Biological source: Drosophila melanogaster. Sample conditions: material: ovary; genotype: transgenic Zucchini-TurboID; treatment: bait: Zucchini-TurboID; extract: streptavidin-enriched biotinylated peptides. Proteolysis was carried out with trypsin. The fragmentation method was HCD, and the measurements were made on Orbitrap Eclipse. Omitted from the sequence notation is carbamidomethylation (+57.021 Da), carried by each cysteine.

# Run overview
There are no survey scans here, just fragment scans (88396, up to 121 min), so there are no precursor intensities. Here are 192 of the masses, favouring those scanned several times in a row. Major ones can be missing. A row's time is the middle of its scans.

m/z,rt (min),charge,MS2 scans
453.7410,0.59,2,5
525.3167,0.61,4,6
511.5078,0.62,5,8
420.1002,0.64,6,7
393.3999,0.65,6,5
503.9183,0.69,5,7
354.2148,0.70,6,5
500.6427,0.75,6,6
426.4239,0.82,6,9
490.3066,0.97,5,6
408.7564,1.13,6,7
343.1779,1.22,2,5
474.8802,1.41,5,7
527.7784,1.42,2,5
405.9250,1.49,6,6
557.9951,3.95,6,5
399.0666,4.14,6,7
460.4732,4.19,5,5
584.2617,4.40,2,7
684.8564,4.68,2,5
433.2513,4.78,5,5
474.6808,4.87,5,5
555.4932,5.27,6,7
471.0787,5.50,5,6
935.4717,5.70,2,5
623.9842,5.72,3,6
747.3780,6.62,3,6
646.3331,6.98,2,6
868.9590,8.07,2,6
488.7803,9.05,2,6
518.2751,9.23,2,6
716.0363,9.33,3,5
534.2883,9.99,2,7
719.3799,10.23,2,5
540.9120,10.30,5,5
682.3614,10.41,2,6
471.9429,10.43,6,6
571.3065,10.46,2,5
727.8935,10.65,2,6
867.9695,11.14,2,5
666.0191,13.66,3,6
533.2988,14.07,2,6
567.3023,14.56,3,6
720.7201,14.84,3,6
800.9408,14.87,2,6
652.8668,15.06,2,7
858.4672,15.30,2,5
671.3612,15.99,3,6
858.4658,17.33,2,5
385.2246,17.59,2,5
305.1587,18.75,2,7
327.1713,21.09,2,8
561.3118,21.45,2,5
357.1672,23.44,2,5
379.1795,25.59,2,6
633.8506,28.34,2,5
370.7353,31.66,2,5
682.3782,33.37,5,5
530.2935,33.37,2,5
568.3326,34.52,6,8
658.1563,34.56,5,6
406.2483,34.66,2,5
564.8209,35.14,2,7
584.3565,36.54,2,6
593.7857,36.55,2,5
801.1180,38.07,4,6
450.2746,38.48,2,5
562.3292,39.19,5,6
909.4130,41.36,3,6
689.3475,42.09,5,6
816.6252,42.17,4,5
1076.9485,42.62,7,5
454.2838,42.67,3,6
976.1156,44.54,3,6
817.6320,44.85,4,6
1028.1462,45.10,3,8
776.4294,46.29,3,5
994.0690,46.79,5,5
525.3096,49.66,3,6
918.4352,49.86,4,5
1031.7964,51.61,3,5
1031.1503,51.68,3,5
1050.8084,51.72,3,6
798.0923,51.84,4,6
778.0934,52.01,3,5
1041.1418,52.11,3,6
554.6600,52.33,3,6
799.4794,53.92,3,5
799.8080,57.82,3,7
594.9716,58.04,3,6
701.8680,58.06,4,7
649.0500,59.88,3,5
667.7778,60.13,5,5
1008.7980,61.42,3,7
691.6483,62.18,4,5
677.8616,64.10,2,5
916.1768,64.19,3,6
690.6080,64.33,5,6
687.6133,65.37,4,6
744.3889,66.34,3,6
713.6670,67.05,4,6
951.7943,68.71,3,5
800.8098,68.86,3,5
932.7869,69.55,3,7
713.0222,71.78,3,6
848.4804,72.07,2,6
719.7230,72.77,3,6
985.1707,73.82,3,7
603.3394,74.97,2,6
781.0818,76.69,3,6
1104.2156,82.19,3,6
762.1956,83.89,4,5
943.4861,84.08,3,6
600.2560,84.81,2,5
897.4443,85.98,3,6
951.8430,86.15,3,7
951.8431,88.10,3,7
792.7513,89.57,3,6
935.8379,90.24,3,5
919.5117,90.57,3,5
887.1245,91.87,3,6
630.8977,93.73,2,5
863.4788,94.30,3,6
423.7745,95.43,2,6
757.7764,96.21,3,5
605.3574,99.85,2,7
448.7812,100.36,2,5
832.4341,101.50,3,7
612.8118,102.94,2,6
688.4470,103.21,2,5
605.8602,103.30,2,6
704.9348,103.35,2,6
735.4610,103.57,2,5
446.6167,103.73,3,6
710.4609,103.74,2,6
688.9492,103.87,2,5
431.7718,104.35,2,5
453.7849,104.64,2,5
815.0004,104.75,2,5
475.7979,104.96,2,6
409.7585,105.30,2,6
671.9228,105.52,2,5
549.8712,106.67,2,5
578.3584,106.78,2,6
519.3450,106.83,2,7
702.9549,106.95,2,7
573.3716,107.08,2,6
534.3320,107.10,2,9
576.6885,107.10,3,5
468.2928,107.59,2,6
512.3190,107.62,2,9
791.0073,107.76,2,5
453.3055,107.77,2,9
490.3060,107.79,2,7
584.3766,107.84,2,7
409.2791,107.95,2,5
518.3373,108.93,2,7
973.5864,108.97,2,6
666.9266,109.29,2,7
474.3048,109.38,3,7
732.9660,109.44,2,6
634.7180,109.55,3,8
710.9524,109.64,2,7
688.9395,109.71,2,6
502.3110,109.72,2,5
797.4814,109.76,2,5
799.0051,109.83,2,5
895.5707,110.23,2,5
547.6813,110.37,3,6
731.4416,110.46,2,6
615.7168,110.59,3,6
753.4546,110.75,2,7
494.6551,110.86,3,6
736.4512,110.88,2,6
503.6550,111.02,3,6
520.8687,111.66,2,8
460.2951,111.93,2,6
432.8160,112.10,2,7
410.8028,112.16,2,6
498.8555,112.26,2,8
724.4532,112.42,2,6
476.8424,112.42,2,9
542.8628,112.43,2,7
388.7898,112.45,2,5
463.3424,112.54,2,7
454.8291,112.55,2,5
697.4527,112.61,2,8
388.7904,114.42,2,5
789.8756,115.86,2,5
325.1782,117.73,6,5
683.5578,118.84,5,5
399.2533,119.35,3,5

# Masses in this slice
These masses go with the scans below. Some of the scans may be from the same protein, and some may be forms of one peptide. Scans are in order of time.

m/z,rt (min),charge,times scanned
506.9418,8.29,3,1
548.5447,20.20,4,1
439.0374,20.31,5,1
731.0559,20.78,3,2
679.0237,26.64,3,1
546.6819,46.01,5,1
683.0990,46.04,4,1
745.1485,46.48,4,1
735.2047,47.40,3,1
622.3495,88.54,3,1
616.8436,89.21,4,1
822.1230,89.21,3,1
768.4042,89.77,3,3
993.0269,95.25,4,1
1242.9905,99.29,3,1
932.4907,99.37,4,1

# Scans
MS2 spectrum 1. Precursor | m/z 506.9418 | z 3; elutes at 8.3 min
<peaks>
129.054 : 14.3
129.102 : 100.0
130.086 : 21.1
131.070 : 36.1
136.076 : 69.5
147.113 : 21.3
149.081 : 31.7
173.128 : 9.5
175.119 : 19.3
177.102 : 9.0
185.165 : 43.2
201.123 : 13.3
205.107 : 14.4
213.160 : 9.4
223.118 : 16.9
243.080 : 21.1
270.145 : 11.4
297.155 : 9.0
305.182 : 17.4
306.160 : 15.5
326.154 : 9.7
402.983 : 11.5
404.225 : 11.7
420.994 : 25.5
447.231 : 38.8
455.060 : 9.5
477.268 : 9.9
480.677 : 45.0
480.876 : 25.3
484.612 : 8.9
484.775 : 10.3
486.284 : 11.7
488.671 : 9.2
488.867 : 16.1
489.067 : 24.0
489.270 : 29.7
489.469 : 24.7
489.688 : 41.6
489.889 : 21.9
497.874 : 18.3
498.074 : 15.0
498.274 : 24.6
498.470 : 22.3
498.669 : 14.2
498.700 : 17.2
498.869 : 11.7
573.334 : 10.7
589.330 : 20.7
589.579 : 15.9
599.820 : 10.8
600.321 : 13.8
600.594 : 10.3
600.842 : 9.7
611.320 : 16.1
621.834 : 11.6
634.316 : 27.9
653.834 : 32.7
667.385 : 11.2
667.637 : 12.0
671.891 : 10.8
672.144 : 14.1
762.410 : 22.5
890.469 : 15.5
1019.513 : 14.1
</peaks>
Fragment annotation: y1 at 175.119 | y4 at 404.225 | y6 at 634.316 | y7 at 762.410 | y8 at 890.469 | y9 at 1019.513 | y12 2+ at 653.834 | b2 at 213.160 | b9-H2O 2+ at 484.775 | a2 at 185.165
Peptide call: VISSIEQKTEASAR
Est. probability: 0.99
Source protein: 14-3-3 protein zeta (14-3-3zeta, P29310)

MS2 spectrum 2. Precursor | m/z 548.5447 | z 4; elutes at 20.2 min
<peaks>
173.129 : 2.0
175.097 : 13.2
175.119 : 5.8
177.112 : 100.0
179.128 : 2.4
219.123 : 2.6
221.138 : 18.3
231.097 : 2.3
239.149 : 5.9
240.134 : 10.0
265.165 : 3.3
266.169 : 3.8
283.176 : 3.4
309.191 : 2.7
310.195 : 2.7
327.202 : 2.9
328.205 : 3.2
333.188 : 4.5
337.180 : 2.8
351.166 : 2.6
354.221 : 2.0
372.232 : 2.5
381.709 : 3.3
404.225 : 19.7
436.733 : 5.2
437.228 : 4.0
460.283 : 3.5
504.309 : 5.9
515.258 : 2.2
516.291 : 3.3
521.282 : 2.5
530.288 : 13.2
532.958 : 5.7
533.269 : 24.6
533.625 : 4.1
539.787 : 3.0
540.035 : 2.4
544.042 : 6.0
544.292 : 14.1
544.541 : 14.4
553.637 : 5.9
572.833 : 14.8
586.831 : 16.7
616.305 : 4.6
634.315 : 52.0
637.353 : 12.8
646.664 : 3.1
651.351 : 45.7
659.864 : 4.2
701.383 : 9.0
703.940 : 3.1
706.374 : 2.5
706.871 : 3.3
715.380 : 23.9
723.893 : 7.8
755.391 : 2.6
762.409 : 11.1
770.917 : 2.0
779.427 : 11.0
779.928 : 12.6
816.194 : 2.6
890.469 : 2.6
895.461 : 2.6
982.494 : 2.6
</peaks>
Relative to scan 1, the neutral mass is about 672.35 Da heavier. The peaks in common include that scan's y1, y4, y6, y7 and y8.
Fragment annotation: y1 at 175.119 | y3 at 333.188 | y4 at 404.225 | y5 at 533.269 | y6 at 634.315 | y7 at 762.409 | y7 2+ at 381.709 | y8 at 890.469 | b5 2+ at 337.180 | b9 2+ at 530.288 | b10 2+ at 586.831 | b11 2+ at 651.351 | b12 2+ at 715.380 | b13 2+ at 779.427 | b14 3+ at 553.637 | y5-H2O at 515.258 | y6-H2O at 616.305 | y8-H2O 2+ at 436.733 | y8-NH3 2+ at 437.228 | b6-NH3 at 755.391 | b9-H2O 2+ at 521.282 | b12-H2O 2+ at 706.374 | b12-NH3 2+ at 706.871 | b13-NH3 2+ at 770.917 | parent-H2O 4+ at 544.042 | parent-NH3 4+ at 544.292 | internal TE at 231.097 | parent-NH3 4+ iso1 at 544.541 | b13 2+ iso1 at 779.928
Peptide call: RSSWRVISSIEQKTEASAR
Est. probability: 0.99
Source protein: 14-3-3 protein zeta (14-3-3zeta, P29310)

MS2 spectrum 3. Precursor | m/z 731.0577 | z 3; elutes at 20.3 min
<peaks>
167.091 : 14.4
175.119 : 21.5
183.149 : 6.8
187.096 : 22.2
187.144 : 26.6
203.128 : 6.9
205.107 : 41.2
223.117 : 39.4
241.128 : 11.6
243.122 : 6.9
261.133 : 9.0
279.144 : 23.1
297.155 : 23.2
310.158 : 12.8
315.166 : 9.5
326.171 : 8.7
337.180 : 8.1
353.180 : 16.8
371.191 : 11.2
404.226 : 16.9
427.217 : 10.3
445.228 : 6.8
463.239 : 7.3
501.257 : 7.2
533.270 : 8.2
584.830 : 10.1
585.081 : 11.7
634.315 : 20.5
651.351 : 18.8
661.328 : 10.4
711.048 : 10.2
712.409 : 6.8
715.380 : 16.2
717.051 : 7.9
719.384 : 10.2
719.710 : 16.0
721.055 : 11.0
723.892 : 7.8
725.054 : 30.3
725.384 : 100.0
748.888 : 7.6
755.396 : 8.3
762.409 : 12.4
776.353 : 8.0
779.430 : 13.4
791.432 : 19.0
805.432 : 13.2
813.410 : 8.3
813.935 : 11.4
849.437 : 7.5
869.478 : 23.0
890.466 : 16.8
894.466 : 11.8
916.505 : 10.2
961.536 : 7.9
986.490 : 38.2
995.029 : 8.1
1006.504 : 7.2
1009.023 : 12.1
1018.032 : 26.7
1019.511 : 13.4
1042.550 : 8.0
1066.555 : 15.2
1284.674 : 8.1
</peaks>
The same neutral mass as scan 2, in a different charge state and at about the same time. Shared peaks include that scan's b12 2+, b13 2+, y1, y4, y5, y6, y7 and y8.
Fragment annotation: y1 at 175.119 | y4 at 404.226 | y5 at 533.270 | y6 at 634.315 | y7 at 762.409 | y8 at 890.466 | y9 at 1019.511 | y18 2+ at 1018.032 | b5 2+ at 337.180 | b11 2+ at 651.351 | b12 2+ at 715.380 | b13 2+ at 779.430 | b15 2+ at 894.466 | b18 2+ at 1009.023 | y9-H2O 2+ at 501.257 | b6-NH3 at 755.396 | b9-NH3 at 1042.550 | b11-NH3 at 1284.674 | parent-H2O 3+ at 725.054 | parent-NH3 3+ at 725.384 | internal IEQ-H2O at 353.180 | internal IEQ at 371.191
Peptide call: RSSWRVISSIEQKTEASAR
Est. probability: 0.99
Source protein: 14-3-3 protein zeta (14-3-3zeta, P29310)

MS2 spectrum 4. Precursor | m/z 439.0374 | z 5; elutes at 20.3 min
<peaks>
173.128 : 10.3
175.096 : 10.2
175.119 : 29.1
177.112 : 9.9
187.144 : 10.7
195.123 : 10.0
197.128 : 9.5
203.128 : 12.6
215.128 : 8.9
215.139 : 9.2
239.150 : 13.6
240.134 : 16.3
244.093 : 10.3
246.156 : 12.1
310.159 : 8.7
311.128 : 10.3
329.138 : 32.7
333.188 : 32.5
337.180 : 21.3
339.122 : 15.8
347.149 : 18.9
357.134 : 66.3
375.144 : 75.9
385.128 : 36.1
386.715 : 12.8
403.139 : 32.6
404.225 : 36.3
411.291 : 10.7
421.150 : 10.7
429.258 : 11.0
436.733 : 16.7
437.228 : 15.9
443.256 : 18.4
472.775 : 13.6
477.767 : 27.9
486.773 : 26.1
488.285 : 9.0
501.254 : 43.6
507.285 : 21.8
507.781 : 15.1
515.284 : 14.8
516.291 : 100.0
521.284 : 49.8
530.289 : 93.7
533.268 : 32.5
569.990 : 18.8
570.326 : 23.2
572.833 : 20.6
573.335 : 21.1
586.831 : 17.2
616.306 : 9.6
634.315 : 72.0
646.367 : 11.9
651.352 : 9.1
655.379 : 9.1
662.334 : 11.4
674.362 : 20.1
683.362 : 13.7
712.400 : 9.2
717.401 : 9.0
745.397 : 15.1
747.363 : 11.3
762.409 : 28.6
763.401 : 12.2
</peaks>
The same neutral mass as scan 3, in a different charge state and at about the same time. The peaks in common include scan 3's b5 2+, b11 2+, y1, y4, y5, y6 and y7.
Fragment annotation: y1 at 175.119 | y2 at 246.156 | y3 at 333.188 | y4 at 404.225 | y5 at 533.268 | y6 at 634.315 | y7 at 762.409 | b5 2+ at 337.180 | b6 2+ at 386.715 | b7 2+ at 443.256 | b8 2+ at 486.773 | b9 2+ at 530.289 | b10 2+ at 586.831 | b11 2+ at 651.352 | y6-H2O at 616.306 | y8-H2O 2+ at 436.733 | y8-NH3 2+ at 437.228 | y9-H2O 2+ at 501.254 | b8-H2O 2+ at 477.767 | b9-H2O 2+ at 521.284
Peptide call: RSSWRVISSIEQKTEASAR
Est. probability: 0.99
Source protein: 14-3-3 protein zeta (14-3-3zeta, P29310)

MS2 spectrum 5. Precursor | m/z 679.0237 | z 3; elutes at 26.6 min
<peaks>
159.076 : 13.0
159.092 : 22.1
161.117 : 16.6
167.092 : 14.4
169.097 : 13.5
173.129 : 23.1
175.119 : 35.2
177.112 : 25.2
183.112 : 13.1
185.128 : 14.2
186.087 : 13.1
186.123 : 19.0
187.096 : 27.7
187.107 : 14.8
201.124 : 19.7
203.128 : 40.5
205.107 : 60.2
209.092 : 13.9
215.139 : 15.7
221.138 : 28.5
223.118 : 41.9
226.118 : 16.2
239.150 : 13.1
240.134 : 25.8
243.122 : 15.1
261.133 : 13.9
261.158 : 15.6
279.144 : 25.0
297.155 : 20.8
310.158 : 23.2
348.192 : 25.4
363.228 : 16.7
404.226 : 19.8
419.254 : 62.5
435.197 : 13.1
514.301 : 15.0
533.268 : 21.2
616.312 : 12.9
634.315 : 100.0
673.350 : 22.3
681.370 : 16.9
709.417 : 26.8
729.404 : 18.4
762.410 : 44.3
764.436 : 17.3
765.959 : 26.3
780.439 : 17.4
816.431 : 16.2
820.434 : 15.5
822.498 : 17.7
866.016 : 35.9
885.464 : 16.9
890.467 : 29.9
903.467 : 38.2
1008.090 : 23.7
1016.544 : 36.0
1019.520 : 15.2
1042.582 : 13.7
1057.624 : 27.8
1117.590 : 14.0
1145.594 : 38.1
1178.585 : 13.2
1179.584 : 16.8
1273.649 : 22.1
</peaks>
Against scan 2, the neutral mass is about 156.10 Da lighter. The peaks in common include scan 2's y1, y4, y5, y6, y7 and y8.
Fragment annotation: y1 at 175.119 | y4 at 404.226 | y5 at 533.268 | y6 at 634.315 | y7 at 762.410 | y8 at 890.467 | y9 at 1019.520 | b6 at 729.404 | b7 at 816.431 | b8 at 903.467 | b9 at 1016.544 | b10 at 1145.594 | b11 at 1273.649 | b8-H2O at 885.464 | parent-NH3 3+ at 673.350 | imm. W at 159.092
Peptide call: SSWRVISSIEQKTEASAR
Est. probability: 0.99
Source protein: 14-3-3 protein zeta (14-3-3zeta, P29310)

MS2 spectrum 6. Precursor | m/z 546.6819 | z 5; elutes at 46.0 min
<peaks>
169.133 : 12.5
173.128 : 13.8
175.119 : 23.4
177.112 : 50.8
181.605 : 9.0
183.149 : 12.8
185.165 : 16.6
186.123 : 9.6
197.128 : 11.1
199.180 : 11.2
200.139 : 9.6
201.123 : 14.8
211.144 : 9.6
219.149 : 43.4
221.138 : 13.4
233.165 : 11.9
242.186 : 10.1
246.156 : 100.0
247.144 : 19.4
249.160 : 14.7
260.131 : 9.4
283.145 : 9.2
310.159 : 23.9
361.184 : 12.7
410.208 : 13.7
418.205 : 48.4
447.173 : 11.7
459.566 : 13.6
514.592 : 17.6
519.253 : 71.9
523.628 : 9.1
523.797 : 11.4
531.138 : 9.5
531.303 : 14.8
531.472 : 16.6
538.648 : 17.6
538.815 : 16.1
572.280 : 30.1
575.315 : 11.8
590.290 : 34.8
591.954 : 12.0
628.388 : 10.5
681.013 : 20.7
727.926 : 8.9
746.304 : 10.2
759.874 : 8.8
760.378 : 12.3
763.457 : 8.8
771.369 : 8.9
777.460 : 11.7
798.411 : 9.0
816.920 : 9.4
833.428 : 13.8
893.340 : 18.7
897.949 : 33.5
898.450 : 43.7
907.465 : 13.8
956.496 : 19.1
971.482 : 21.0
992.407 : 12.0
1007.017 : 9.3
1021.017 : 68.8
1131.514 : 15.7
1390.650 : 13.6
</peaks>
Fragment annotation: y1 at 175.119 | y2 at 246.156 | y3 at 361.184 | y4 at 418.205 | y5 at 519.253 | y5 2+ at 260.131 | y6 at 590.290 | b2 at 247.144 | b3 at 410.208 | b15 2+ at 956.496 | b16 2+ at 1021.017 | b16 3+ at 681.013 | y6-H2O at 572.280 | a2 at 219.149 | internal KG at 186.123 | internal LK at 242.186
Peptide call: VFYLKMKGDYYRYLAEVATGDAR
Est. probability: 0.90
Source protein: 14-3-3 protein zeta (14-3-3zeta, P29310)

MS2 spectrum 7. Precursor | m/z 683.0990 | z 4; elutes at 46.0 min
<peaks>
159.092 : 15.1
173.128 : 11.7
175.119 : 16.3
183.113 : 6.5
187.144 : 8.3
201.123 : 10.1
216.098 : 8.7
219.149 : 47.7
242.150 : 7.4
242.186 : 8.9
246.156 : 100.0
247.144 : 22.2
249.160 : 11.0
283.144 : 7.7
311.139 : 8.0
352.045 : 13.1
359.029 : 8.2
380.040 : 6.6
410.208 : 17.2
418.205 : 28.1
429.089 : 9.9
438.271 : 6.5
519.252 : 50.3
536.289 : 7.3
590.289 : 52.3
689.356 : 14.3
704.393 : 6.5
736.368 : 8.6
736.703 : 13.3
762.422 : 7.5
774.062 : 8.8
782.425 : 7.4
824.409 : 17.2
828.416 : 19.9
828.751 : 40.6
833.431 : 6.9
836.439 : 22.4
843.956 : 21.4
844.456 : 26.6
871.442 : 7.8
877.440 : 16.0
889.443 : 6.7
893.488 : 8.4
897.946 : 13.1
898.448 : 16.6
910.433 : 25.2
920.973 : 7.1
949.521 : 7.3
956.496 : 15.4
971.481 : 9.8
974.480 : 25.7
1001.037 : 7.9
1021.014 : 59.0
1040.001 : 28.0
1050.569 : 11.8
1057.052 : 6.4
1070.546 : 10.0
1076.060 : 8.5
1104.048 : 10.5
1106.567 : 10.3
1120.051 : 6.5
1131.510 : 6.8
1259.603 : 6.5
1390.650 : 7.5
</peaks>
Same neutral mass as scan 6, at another charge and at about the same time. Recurring here: that scan's b3, b15 2+, b16 2+, y1, y2, y4, y5 and y6.
Fragment annotation: y1 at 175.119 | y2 at 246.156 | y4 at 418.205 | y5 at 519.252 | y6 at 590.289 | y7 at 689.356 | y9 at 889.443 | y14 2+ at 824.409 | y16 2+ at 910.433 | y17 2+ at 974.480 | y18 2+ at 1040.001 | y19 2+ at 1104.048 | y19 3+ at 736.368 | y20 3+ at 774.062 | y21 3+ at 828.416 | y22 3+ at 877.440 | b2 at 247.144 | b3 at 410.208 | b6 at 782.425 | b14 2+ at 920.973 | b15 2+ at 956.496 | b16 2+ at 1021.014 | b17 2+ at 1070.546 | b21 3+ at 828.751 | b7-NH3 at 893.488 | a2 at 219.149 | internal LK at 242.186 | internal FY-CO at 283.144 | internal FY at 311.139 | internal YLKM at 536.289 | y19 3+ iso1 at 736.703
Peptide call: VFYLKMKGDYYRYLAEVATGDAR
Est. probability: 0.99
Source protein: 14-3-3 protein zeta (14-3-3zeta, P29310)

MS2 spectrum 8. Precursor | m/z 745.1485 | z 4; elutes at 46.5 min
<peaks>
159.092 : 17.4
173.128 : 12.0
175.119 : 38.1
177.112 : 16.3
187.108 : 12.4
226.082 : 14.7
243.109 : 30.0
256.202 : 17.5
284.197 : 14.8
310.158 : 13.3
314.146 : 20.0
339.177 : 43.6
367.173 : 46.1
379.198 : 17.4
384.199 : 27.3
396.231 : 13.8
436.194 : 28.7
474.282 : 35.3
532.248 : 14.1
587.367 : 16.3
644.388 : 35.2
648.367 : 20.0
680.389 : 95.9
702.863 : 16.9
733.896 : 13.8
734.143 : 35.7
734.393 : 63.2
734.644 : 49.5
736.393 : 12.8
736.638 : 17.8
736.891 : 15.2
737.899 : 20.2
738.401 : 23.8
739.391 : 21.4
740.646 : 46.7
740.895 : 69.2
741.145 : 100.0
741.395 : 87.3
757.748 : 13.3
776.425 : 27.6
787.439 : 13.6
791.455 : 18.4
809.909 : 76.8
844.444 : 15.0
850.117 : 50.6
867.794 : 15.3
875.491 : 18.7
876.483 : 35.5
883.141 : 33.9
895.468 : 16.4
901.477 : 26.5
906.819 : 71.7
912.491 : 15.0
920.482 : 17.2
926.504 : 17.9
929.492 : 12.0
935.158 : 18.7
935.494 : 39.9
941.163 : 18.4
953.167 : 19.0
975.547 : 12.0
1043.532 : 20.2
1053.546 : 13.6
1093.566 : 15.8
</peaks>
Fragment annotation: y1 at 175.119 | y6 at 648.367 | y7 at 776.425 | y8 at 875.491 | y13 2+ at 680.389 | y14 2+ at 737.899 | y15 2+ at 787.439 | y25 3+ at 912.491 | b2 at 243.109 | b3 at 314.146 | b12 2+ at 702.863 | b14 2+ at 809.909 | b24 3+ at 867.794 | b25 3+ at 901.477 | b26 3+ at 935.158 | b2-NH3 at 226.082 | b19-NH3 2+ at 1043.532 | parent-H2O 4+ at 740.646 | parent-NH3 4+ at 740.895 | y14 2+ iso1 at 738.401 | parent-NH3 4+ iso1 at 741.145 | parent-NH3 4+ iso2 at 741.395 | b26 3+ iso1 at 935.494
Peptide call: NQAVNYLRMSARVDAVASRVQSALTTR
Est. probability: 0.90
Source protein: Charged multivesicular body protein 1, isoform A (Chmp1, Q95SH2)

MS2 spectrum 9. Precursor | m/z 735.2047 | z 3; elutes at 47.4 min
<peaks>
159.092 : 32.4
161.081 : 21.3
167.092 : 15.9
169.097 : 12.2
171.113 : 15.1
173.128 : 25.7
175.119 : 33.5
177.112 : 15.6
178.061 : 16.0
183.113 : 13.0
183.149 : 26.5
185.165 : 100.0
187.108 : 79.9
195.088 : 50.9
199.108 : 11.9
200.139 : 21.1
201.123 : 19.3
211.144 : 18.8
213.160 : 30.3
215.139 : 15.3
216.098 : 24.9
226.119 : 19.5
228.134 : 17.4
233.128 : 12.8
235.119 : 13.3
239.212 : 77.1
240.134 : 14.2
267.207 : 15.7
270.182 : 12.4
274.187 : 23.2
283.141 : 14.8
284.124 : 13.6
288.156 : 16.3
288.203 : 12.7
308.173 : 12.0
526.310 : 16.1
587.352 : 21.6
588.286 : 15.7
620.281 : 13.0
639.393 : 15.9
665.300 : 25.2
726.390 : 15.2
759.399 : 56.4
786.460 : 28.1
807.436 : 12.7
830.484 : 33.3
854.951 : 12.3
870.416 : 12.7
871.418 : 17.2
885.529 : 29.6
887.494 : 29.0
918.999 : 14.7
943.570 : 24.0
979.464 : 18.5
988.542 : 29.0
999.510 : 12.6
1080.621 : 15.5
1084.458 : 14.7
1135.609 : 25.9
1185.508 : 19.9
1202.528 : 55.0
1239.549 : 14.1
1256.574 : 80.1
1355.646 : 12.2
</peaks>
Fragment annotation: none made
Peptide call: unknown
A peptide near this m/z would explain some peaks: GHLENNPQLEKLLPHIKGNVGFVFTKGDLAEVR, 5+, precursor 734.80. Ions: y1 at 175.119 | b2 at 195.088 | y2 at 274.187 | b3 at 308.173 | y5 at 587.352 | b6 at 665.300 | y7 at 759.399 | y8 at 887.494 | y9 at 988.542 | y10 at 1135.609

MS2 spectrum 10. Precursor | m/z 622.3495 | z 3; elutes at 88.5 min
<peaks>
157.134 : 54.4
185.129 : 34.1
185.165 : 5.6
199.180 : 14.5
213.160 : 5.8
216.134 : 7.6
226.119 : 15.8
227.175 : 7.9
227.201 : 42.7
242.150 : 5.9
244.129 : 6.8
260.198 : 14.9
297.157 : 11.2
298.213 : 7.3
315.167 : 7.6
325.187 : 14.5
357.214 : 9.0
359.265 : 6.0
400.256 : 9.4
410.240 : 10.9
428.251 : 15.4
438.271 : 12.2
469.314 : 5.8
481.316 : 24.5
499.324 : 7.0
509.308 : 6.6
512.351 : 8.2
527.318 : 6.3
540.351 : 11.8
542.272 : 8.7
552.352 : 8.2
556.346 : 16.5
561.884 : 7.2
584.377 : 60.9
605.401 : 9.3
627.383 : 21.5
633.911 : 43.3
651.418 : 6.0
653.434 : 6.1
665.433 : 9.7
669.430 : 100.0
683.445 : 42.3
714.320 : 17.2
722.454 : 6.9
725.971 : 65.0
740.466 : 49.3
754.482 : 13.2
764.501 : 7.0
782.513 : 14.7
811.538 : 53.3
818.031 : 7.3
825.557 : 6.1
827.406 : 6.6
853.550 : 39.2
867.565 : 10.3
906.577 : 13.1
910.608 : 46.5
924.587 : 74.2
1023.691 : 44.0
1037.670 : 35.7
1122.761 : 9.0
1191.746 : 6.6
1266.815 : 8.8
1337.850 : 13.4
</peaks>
Fragment annotation: y4 at 542.272 | y6 at 714.320 | y7 at 827.406
Peptide call: LGVPIQVFIAIGDGFYR
Est. probability: 0.60
Source protein: RE13646p (PNKP, Q8MZ20), if the peptide is right
Likely interfering peptide: ALLSKGLGLAIIAGSVLVKVPQVLK, 4+, precursor 622.66. Ions: b2 at 185.129 | y2 at 260.198 | b3 at 298.213 | y3 at 359.265 | y5 at 584.377 | b7 at 683.445 | b8 at 740.466 | y7 at 811.538 | b9 at 853.550 | y8 at 910.608 | b10 at 924.587 | y9 at 1023.691 | b11 at 1037.670 | y10 at 1122.761 | y12 at 1266.815 | y13 at 1337.850

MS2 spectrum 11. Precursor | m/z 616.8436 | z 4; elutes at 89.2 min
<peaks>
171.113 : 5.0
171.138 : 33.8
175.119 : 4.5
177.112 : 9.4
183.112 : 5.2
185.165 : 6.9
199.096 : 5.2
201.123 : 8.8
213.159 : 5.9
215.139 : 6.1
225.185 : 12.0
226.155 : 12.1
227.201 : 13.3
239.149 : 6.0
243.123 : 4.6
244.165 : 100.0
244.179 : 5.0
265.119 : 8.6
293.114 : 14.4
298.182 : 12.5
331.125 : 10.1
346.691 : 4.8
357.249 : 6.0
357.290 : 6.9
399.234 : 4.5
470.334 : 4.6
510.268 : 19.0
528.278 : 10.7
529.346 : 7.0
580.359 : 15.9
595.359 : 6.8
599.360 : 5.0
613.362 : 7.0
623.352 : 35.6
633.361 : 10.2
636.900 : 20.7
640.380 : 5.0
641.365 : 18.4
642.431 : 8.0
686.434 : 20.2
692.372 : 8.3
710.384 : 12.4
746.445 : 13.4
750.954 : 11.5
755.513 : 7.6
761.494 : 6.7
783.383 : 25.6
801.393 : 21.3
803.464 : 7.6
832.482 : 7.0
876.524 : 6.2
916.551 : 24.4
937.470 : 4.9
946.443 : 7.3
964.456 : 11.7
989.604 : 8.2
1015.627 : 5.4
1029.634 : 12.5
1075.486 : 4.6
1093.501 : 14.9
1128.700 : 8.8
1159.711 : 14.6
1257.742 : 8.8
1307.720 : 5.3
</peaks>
Fragment annotation: y2 at 244.165 | y3 at 357.249 | y4 at 470.334 | y6 at 761.494 | y7 at 876.524 | y8 at 989.604 | y10 at 1159.711 | y10 2+ at 580.359 | y11 2+ at 636.900 | y12 2+ at 686.434 | y13 2+ at 750.954 | y14 2+ at 832.482 | b3 at 399.234 | b4 at 528.278 | b5 at 641.365 | b6 at 801.393 | b7 at 964.456 | b8 at 1093.501 | y2-H2O at 226.155 | b4-H2O at 510.268 | b5-H2O at 623.352 | b6-H2O at 783.383 | b7-H2O at 946.443 | b8-H2O at 1075.486 | a2 at 215.139 | internal LG at 171.113 | internal VL-CO at 185.165 | internal VL at 213.159 | internal YE-CO at 265.119 | internal YE at 293.114
Peptide call: ELREICYEVLGLLDKYLIPK
Est. probability: 0.99
Source protein: 14-3-3 protein zeta (14-3-3zeta, P29310)

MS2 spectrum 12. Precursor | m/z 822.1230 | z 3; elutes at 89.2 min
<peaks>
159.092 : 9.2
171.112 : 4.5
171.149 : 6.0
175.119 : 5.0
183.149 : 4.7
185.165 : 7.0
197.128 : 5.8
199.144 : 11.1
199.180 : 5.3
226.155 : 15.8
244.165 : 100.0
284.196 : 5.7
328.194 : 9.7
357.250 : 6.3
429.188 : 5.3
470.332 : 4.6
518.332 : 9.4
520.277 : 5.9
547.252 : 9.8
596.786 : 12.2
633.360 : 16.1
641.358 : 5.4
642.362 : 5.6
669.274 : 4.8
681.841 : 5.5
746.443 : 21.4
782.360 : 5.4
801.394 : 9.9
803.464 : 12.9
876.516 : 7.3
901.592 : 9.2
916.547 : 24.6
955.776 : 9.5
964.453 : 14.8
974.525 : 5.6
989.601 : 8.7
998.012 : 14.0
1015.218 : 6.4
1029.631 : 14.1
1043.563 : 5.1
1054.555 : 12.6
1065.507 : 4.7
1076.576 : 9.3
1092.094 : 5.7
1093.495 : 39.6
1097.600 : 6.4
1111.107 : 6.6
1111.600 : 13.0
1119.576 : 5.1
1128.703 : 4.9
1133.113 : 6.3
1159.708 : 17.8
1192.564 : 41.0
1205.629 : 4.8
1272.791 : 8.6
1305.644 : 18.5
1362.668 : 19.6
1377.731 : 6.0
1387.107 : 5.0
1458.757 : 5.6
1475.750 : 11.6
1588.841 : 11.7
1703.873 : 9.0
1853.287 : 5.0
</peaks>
Same neutral mass as scan 11, in a different charge state and at about the same time. The peaks in common include that scan's b7, b8, y2, y3, y4, y7, y8 and y10.
Fragment annotation: y2 at 244.165 | y3 at 357.250 | y4 at 470.332 | y7 at 876.516 | y8 at 989.601 | y10 at 1159.708 | y11 at 1272.791 | b5 at 641.358 | b6 at 801.394 | b7 at 964.453 | b8 at 1093.495 | b8 2+ at 547.252 | b9 at 1192.564 | b9 2+ at 596.786 | b10 at 1305.644 | b11 at 1362.668 | b11 2+ at 681.841 | b12 at 1475.750 | b13 at 1588.841 | b14 at 1703.873 | b16 2+ at 998.012 | b17 2+ at 1054.555 | b18 2+ at 1111.107 | y2-H2O at 226.155 | a8 at 1065.507 | internal LG at 171.112 | internal LGL at 284.196 | internal KYLI at 518.332 | internal LDKY at 520.277 | b18 2+ iso1 at 1111.600
Peptide call: ELREICYEVLGLLDKYLIPK
Est. probability: 0.98
Source protein: 14-3-3 protein zeta (14-3-3zeta, P29310)

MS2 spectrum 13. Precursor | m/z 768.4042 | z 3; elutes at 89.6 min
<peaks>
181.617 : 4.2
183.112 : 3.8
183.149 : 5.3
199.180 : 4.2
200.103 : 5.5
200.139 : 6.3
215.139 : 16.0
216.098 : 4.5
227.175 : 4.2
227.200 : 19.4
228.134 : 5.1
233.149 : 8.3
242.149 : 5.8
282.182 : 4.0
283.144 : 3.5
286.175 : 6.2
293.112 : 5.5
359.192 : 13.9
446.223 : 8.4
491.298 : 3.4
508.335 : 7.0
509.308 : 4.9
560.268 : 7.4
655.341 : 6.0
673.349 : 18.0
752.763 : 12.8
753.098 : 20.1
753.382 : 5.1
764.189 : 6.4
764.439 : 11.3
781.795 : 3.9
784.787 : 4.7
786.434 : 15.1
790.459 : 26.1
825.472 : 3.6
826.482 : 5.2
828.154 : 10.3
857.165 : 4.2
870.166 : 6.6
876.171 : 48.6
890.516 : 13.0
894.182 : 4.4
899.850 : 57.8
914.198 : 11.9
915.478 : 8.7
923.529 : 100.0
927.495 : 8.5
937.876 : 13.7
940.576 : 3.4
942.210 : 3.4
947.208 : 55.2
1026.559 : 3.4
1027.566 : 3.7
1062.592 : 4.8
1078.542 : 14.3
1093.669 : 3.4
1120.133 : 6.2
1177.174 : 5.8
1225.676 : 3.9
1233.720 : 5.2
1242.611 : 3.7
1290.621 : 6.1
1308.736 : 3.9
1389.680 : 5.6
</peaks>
Fragment annotation: y3 at 359.192 | y4 at 446.223 | y5 at 560.268 | y6 at 673.349 | y7 at 786.434 | y8 at 915.478 | y9 at 1078.542 | b10 at 1062.592 | y6-H2O at 655.341
Peptide call: LGLALNFSVFYYEILNSPDK
Est. probability: 0.90
Source protein: 14-3-3 protein zeta (14-3-3zeta, P29310)

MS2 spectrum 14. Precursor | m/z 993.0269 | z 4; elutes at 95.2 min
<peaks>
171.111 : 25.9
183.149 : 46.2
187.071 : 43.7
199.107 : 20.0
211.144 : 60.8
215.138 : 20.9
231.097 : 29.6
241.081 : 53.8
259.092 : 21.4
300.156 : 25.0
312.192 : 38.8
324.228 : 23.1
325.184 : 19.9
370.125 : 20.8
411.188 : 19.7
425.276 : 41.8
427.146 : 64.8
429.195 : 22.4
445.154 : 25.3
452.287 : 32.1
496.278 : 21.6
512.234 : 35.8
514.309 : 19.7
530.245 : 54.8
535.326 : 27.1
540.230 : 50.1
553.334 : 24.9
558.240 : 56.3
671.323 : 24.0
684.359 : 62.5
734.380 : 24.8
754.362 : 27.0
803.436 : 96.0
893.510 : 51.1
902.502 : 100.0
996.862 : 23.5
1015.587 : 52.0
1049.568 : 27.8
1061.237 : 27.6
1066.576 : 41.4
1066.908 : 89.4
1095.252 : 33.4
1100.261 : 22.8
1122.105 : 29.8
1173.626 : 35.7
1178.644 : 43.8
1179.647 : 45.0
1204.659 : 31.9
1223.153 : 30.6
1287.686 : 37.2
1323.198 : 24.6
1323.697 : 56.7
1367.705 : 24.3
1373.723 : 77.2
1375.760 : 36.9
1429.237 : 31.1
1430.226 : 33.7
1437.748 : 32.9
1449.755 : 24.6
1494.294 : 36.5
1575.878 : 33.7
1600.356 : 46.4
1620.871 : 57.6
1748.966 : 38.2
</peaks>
Fragment annotation: y4 at 514.309 | y7 at 803.436 | y8 at 902.502 | y9 at 1015.587 | y10 at 1178.644 | y14 at 1620.871 | y15 at 1748.966 | y19 2+ at 1122.105 | y21 2+ at 1223.153 | y22 2+ at 1287.686 | y23 2+ at 1323.198 | y24 2+ at 1373.723 | y25 2+ at 1437.748 | y26 2+ at 1494.294 | y28 3+ at 1066.576 | y29 3+ at 1100.261 | b2 at 259.092 | b4 at 445.154 | b5 at 558.240 | b6 at 671.323 | y25-NH3 2+ at 1429.237 | b2-H2O at 241.081 | b3-H2O at 370.125 | b4-H2O at 427.146 | b5-H2O at 540.230 | b7-H2O at 754.362 | a2 at 231.097 | a5 at 530.245 | parent 3+ at 1323.697 | internal GL at 171.111 | internal PI-CO at 183.149 | internal EG at 187.071 | internal TP at 199.107 | internal PI at 211.144 | internal IT at 215.138 | internal EGL at 300.156 | internal ITP at 312.192 | internal PIL at 324.228 | internal LITP at 425.276 | internal EEGL at 429.195 | internal PILQ at 452.287 | internal PILQT at 553.334 | y28 3+ iso1 at 1066.908 | y10 iso1 at 1179.647
Peptide call: EEEGLITPILQTAETTFAYIKTNNLYIVSTTPRNK
Est. probability: 0.99
Source protein: Adaptor protein complex 1, mu subunit (AP-1mu, O62531)

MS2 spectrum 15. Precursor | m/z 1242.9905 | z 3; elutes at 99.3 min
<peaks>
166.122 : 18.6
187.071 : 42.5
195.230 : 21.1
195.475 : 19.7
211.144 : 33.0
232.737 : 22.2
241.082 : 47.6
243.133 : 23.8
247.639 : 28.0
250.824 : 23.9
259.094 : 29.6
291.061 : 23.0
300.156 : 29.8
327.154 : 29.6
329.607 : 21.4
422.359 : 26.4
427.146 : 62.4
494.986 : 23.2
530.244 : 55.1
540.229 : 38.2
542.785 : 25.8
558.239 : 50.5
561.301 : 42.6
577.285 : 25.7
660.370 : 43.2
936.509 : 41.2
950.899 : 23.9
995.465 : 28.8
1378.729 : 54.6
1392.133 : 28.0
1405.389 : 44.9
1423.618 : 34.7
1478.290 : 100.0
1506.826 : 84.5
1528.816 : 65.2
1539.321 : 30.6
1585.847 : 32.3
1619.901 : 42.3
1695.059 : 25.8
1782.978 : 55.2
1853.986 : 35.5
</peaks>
Compared with scan 14, this peptide measures about 242.13 Da lighter. Recurring here: scan 14's b2 and b5. Moved by the same mass: that scan's y7 to 561.301 (y5 here), y8 to 660.370 (y6 here), y10 to 936.509 (y8 here), y14 to 1378.729 (y12 here), y15 to 1506.826 (y13 here).
Fragment annotation: y5 at 561.301 | y6 at 660.370 | y8 at 936.509 | y12 at 1378.729 | y13 at 1506.826 | y14 at 1619.901 | y15 at 1782.978 | y16 at 1853.986 | y26 2+ at 1478.290 | y27 2+ at 1528.816 | b2 at 259.094 | b5 at 558.239 | b2-H2O at 241.082 | b4-H2O at 427.146 | b5-H2O at 540.229 | a5 at 530.244 | internal EG at 187.071 | internal PI at 211.144 | internal EGL at 300.156
Peptide call: EEEGLITPILQTAETTFAYIKTNNLYIVSTTPR
Est. probability: 0.90
Source protein: Adaptor protein complex 1, mu subunit (AP-1mu, O62531)

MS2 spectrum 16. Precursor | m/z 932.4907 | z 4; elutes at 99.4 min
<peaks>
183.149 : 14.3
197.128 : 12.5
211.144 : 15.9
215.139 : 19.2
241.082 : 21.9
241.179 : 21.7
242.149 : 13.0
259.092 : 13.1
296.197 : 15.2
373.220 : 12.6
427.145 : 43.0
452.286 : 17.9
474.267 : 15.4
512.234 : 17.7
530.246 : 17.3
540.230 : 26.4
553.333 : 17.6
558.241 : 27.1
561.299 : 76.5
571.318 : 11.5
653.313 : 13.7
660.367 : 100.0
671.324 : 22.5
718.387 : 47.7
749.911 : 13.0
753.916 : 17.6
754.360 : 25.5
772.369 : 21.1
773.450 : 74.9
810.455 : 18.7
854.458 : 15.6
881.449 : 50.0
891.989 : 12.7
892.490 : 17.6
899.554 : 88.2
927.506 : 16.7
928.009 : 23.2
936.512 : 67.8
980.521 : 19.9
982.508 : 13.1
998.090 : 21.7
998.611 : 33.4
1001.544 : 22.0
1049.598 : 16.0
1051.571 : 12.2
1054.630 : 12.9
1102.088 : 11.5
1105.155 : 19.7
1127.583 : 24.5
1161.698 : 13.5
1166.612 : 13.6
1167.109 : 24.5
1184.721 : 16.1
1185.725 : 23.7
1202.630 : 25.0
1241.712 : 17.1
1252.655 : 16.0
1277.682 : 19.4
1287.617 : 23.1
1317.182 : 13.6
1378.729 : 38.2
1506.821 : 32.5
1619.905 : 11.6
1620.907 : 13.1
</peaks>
Same neutral mass as scan 15, in a different charge state and at about the same time. Recurring here: scan 15's b2, b5, y5, y6, y8, y12, y13 and y14.
Fragment annotation: y3 at 373.220 | y4 at 474.267 | y5 at 561.299 | y6 at 660.367 | y7 at 773.450 | y8 at 936.512 | y9 at 1049.598 | y11 at 1277.682 | y12 at 1378.729 | y13 at 1506.821 | y13 2+ at 753.916 | y14 at 1619.905 | y14 2+ at 810.455 | y15 2+ at 891.989 | y16 2+ at 927.506 | y18 2+ at 1051.571 | y19 2+ at 1102.088 | y20 2+ at 1166.612 | y22 2+ at 1252.655 | b2 at 259.092 | b5 at 558.241 | b6 at 671.324 | b7 at 772.369 | b9 at 982.508 | b2-H2O at 241.082 | b4-H2O at 427.145 | b5-H2O at 540.230 | b6-H2O at 653.313 | b7-H2O at 754.360 | a5 at 530.246 | internal PI-CO at 183.149 | internal IT-H2O at 197.128 | internal PI at 211.144 | internal IT at 215.139 | internal LQ at 242.149 | internal PILQ at 452.286 | internal PILQT at 553.333 | y15 2+ iso1 at 892.490 | y16 2+ iso1 at 928.009 | y20 2+ iso1 at 1167.109 | y14 iso1 at 1620.907
Peptide call: EEEGLITPILQTAETTFAYIKTNNLYIVSTTPR
Est. probability: 0.99
Source protein: Adaptor protein complex 1, mu subunit (AP-1mu, O62531)

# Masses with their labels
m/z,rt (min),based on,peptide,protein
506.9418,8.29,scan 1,VISSIEQKTEASAR,14-3-3zeta
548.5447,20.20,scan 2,RSSWRVISSIEQKTEASAR,14-3-3zeta
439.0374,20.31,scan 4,RSSWRVISSIEQKTEASAR,14-3-3zeta
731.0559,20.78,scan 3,RSSWRVISSIEQKTEASAR,14-3-3zeta
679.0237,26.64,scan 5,SSWRVISSIEQKTEASAR,14-3-3zeta
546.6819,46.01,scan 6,VFYLKMKGDYYRYLAEVATGDAR,14-3-3zeta
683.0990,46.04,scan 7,VFYLKMKGDYYRYLAEVATGDAR,14-3-3zeta
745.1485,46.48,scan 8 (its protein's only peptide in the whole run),NQAVNYLRMSARVDAVASRVQSALTTR,Chmp1 (rests on one peptide)
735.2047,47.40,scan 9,no label,-
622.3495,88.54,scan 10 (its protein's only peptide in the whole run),LGVPIQVFIAIGDGFYR (uncertain),"PNKP, if the peptide is right (rests on one peptide)"
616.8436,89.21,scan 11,ELREICYEVLGLLDKYLIPK,14-3-3zeta
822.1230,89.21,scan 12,ELREICYEVLGLLDKYLIPK,14-3-3zeta
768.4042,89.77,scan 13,LGLALNFSVFYYEILNSPDK,14-3-3zeta
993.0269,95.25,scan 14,EEEGLITPILQTAETTFAYIKTNNLYIVSTTPRNK,AP-1mu
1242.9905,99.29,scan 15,EEEGLITPILQTAETTFAYIKTNNLYIVSTTPR,AP-1mu
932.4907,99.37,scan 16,EEEGLITPILQTAETTFAYIKTNNLYIVSTTPR,AP-1mu

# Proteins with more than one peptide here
- Scans 1, 2, 3, 4, 5, 6, 7, 11, 12 and 13: 6 peptides of 14-3-3 protein zeta (14-3-3zeta, P29310). These scans cover residues 59-77, 92-111, 119-141 and 171-190 of its 248 residues.
- Scans 14, 15 and 16: 2 peptides of Adaptor protein complex 1, mu subunit (AP-1mu, O62531). These scans cover residues 42-76 of its 426 residues.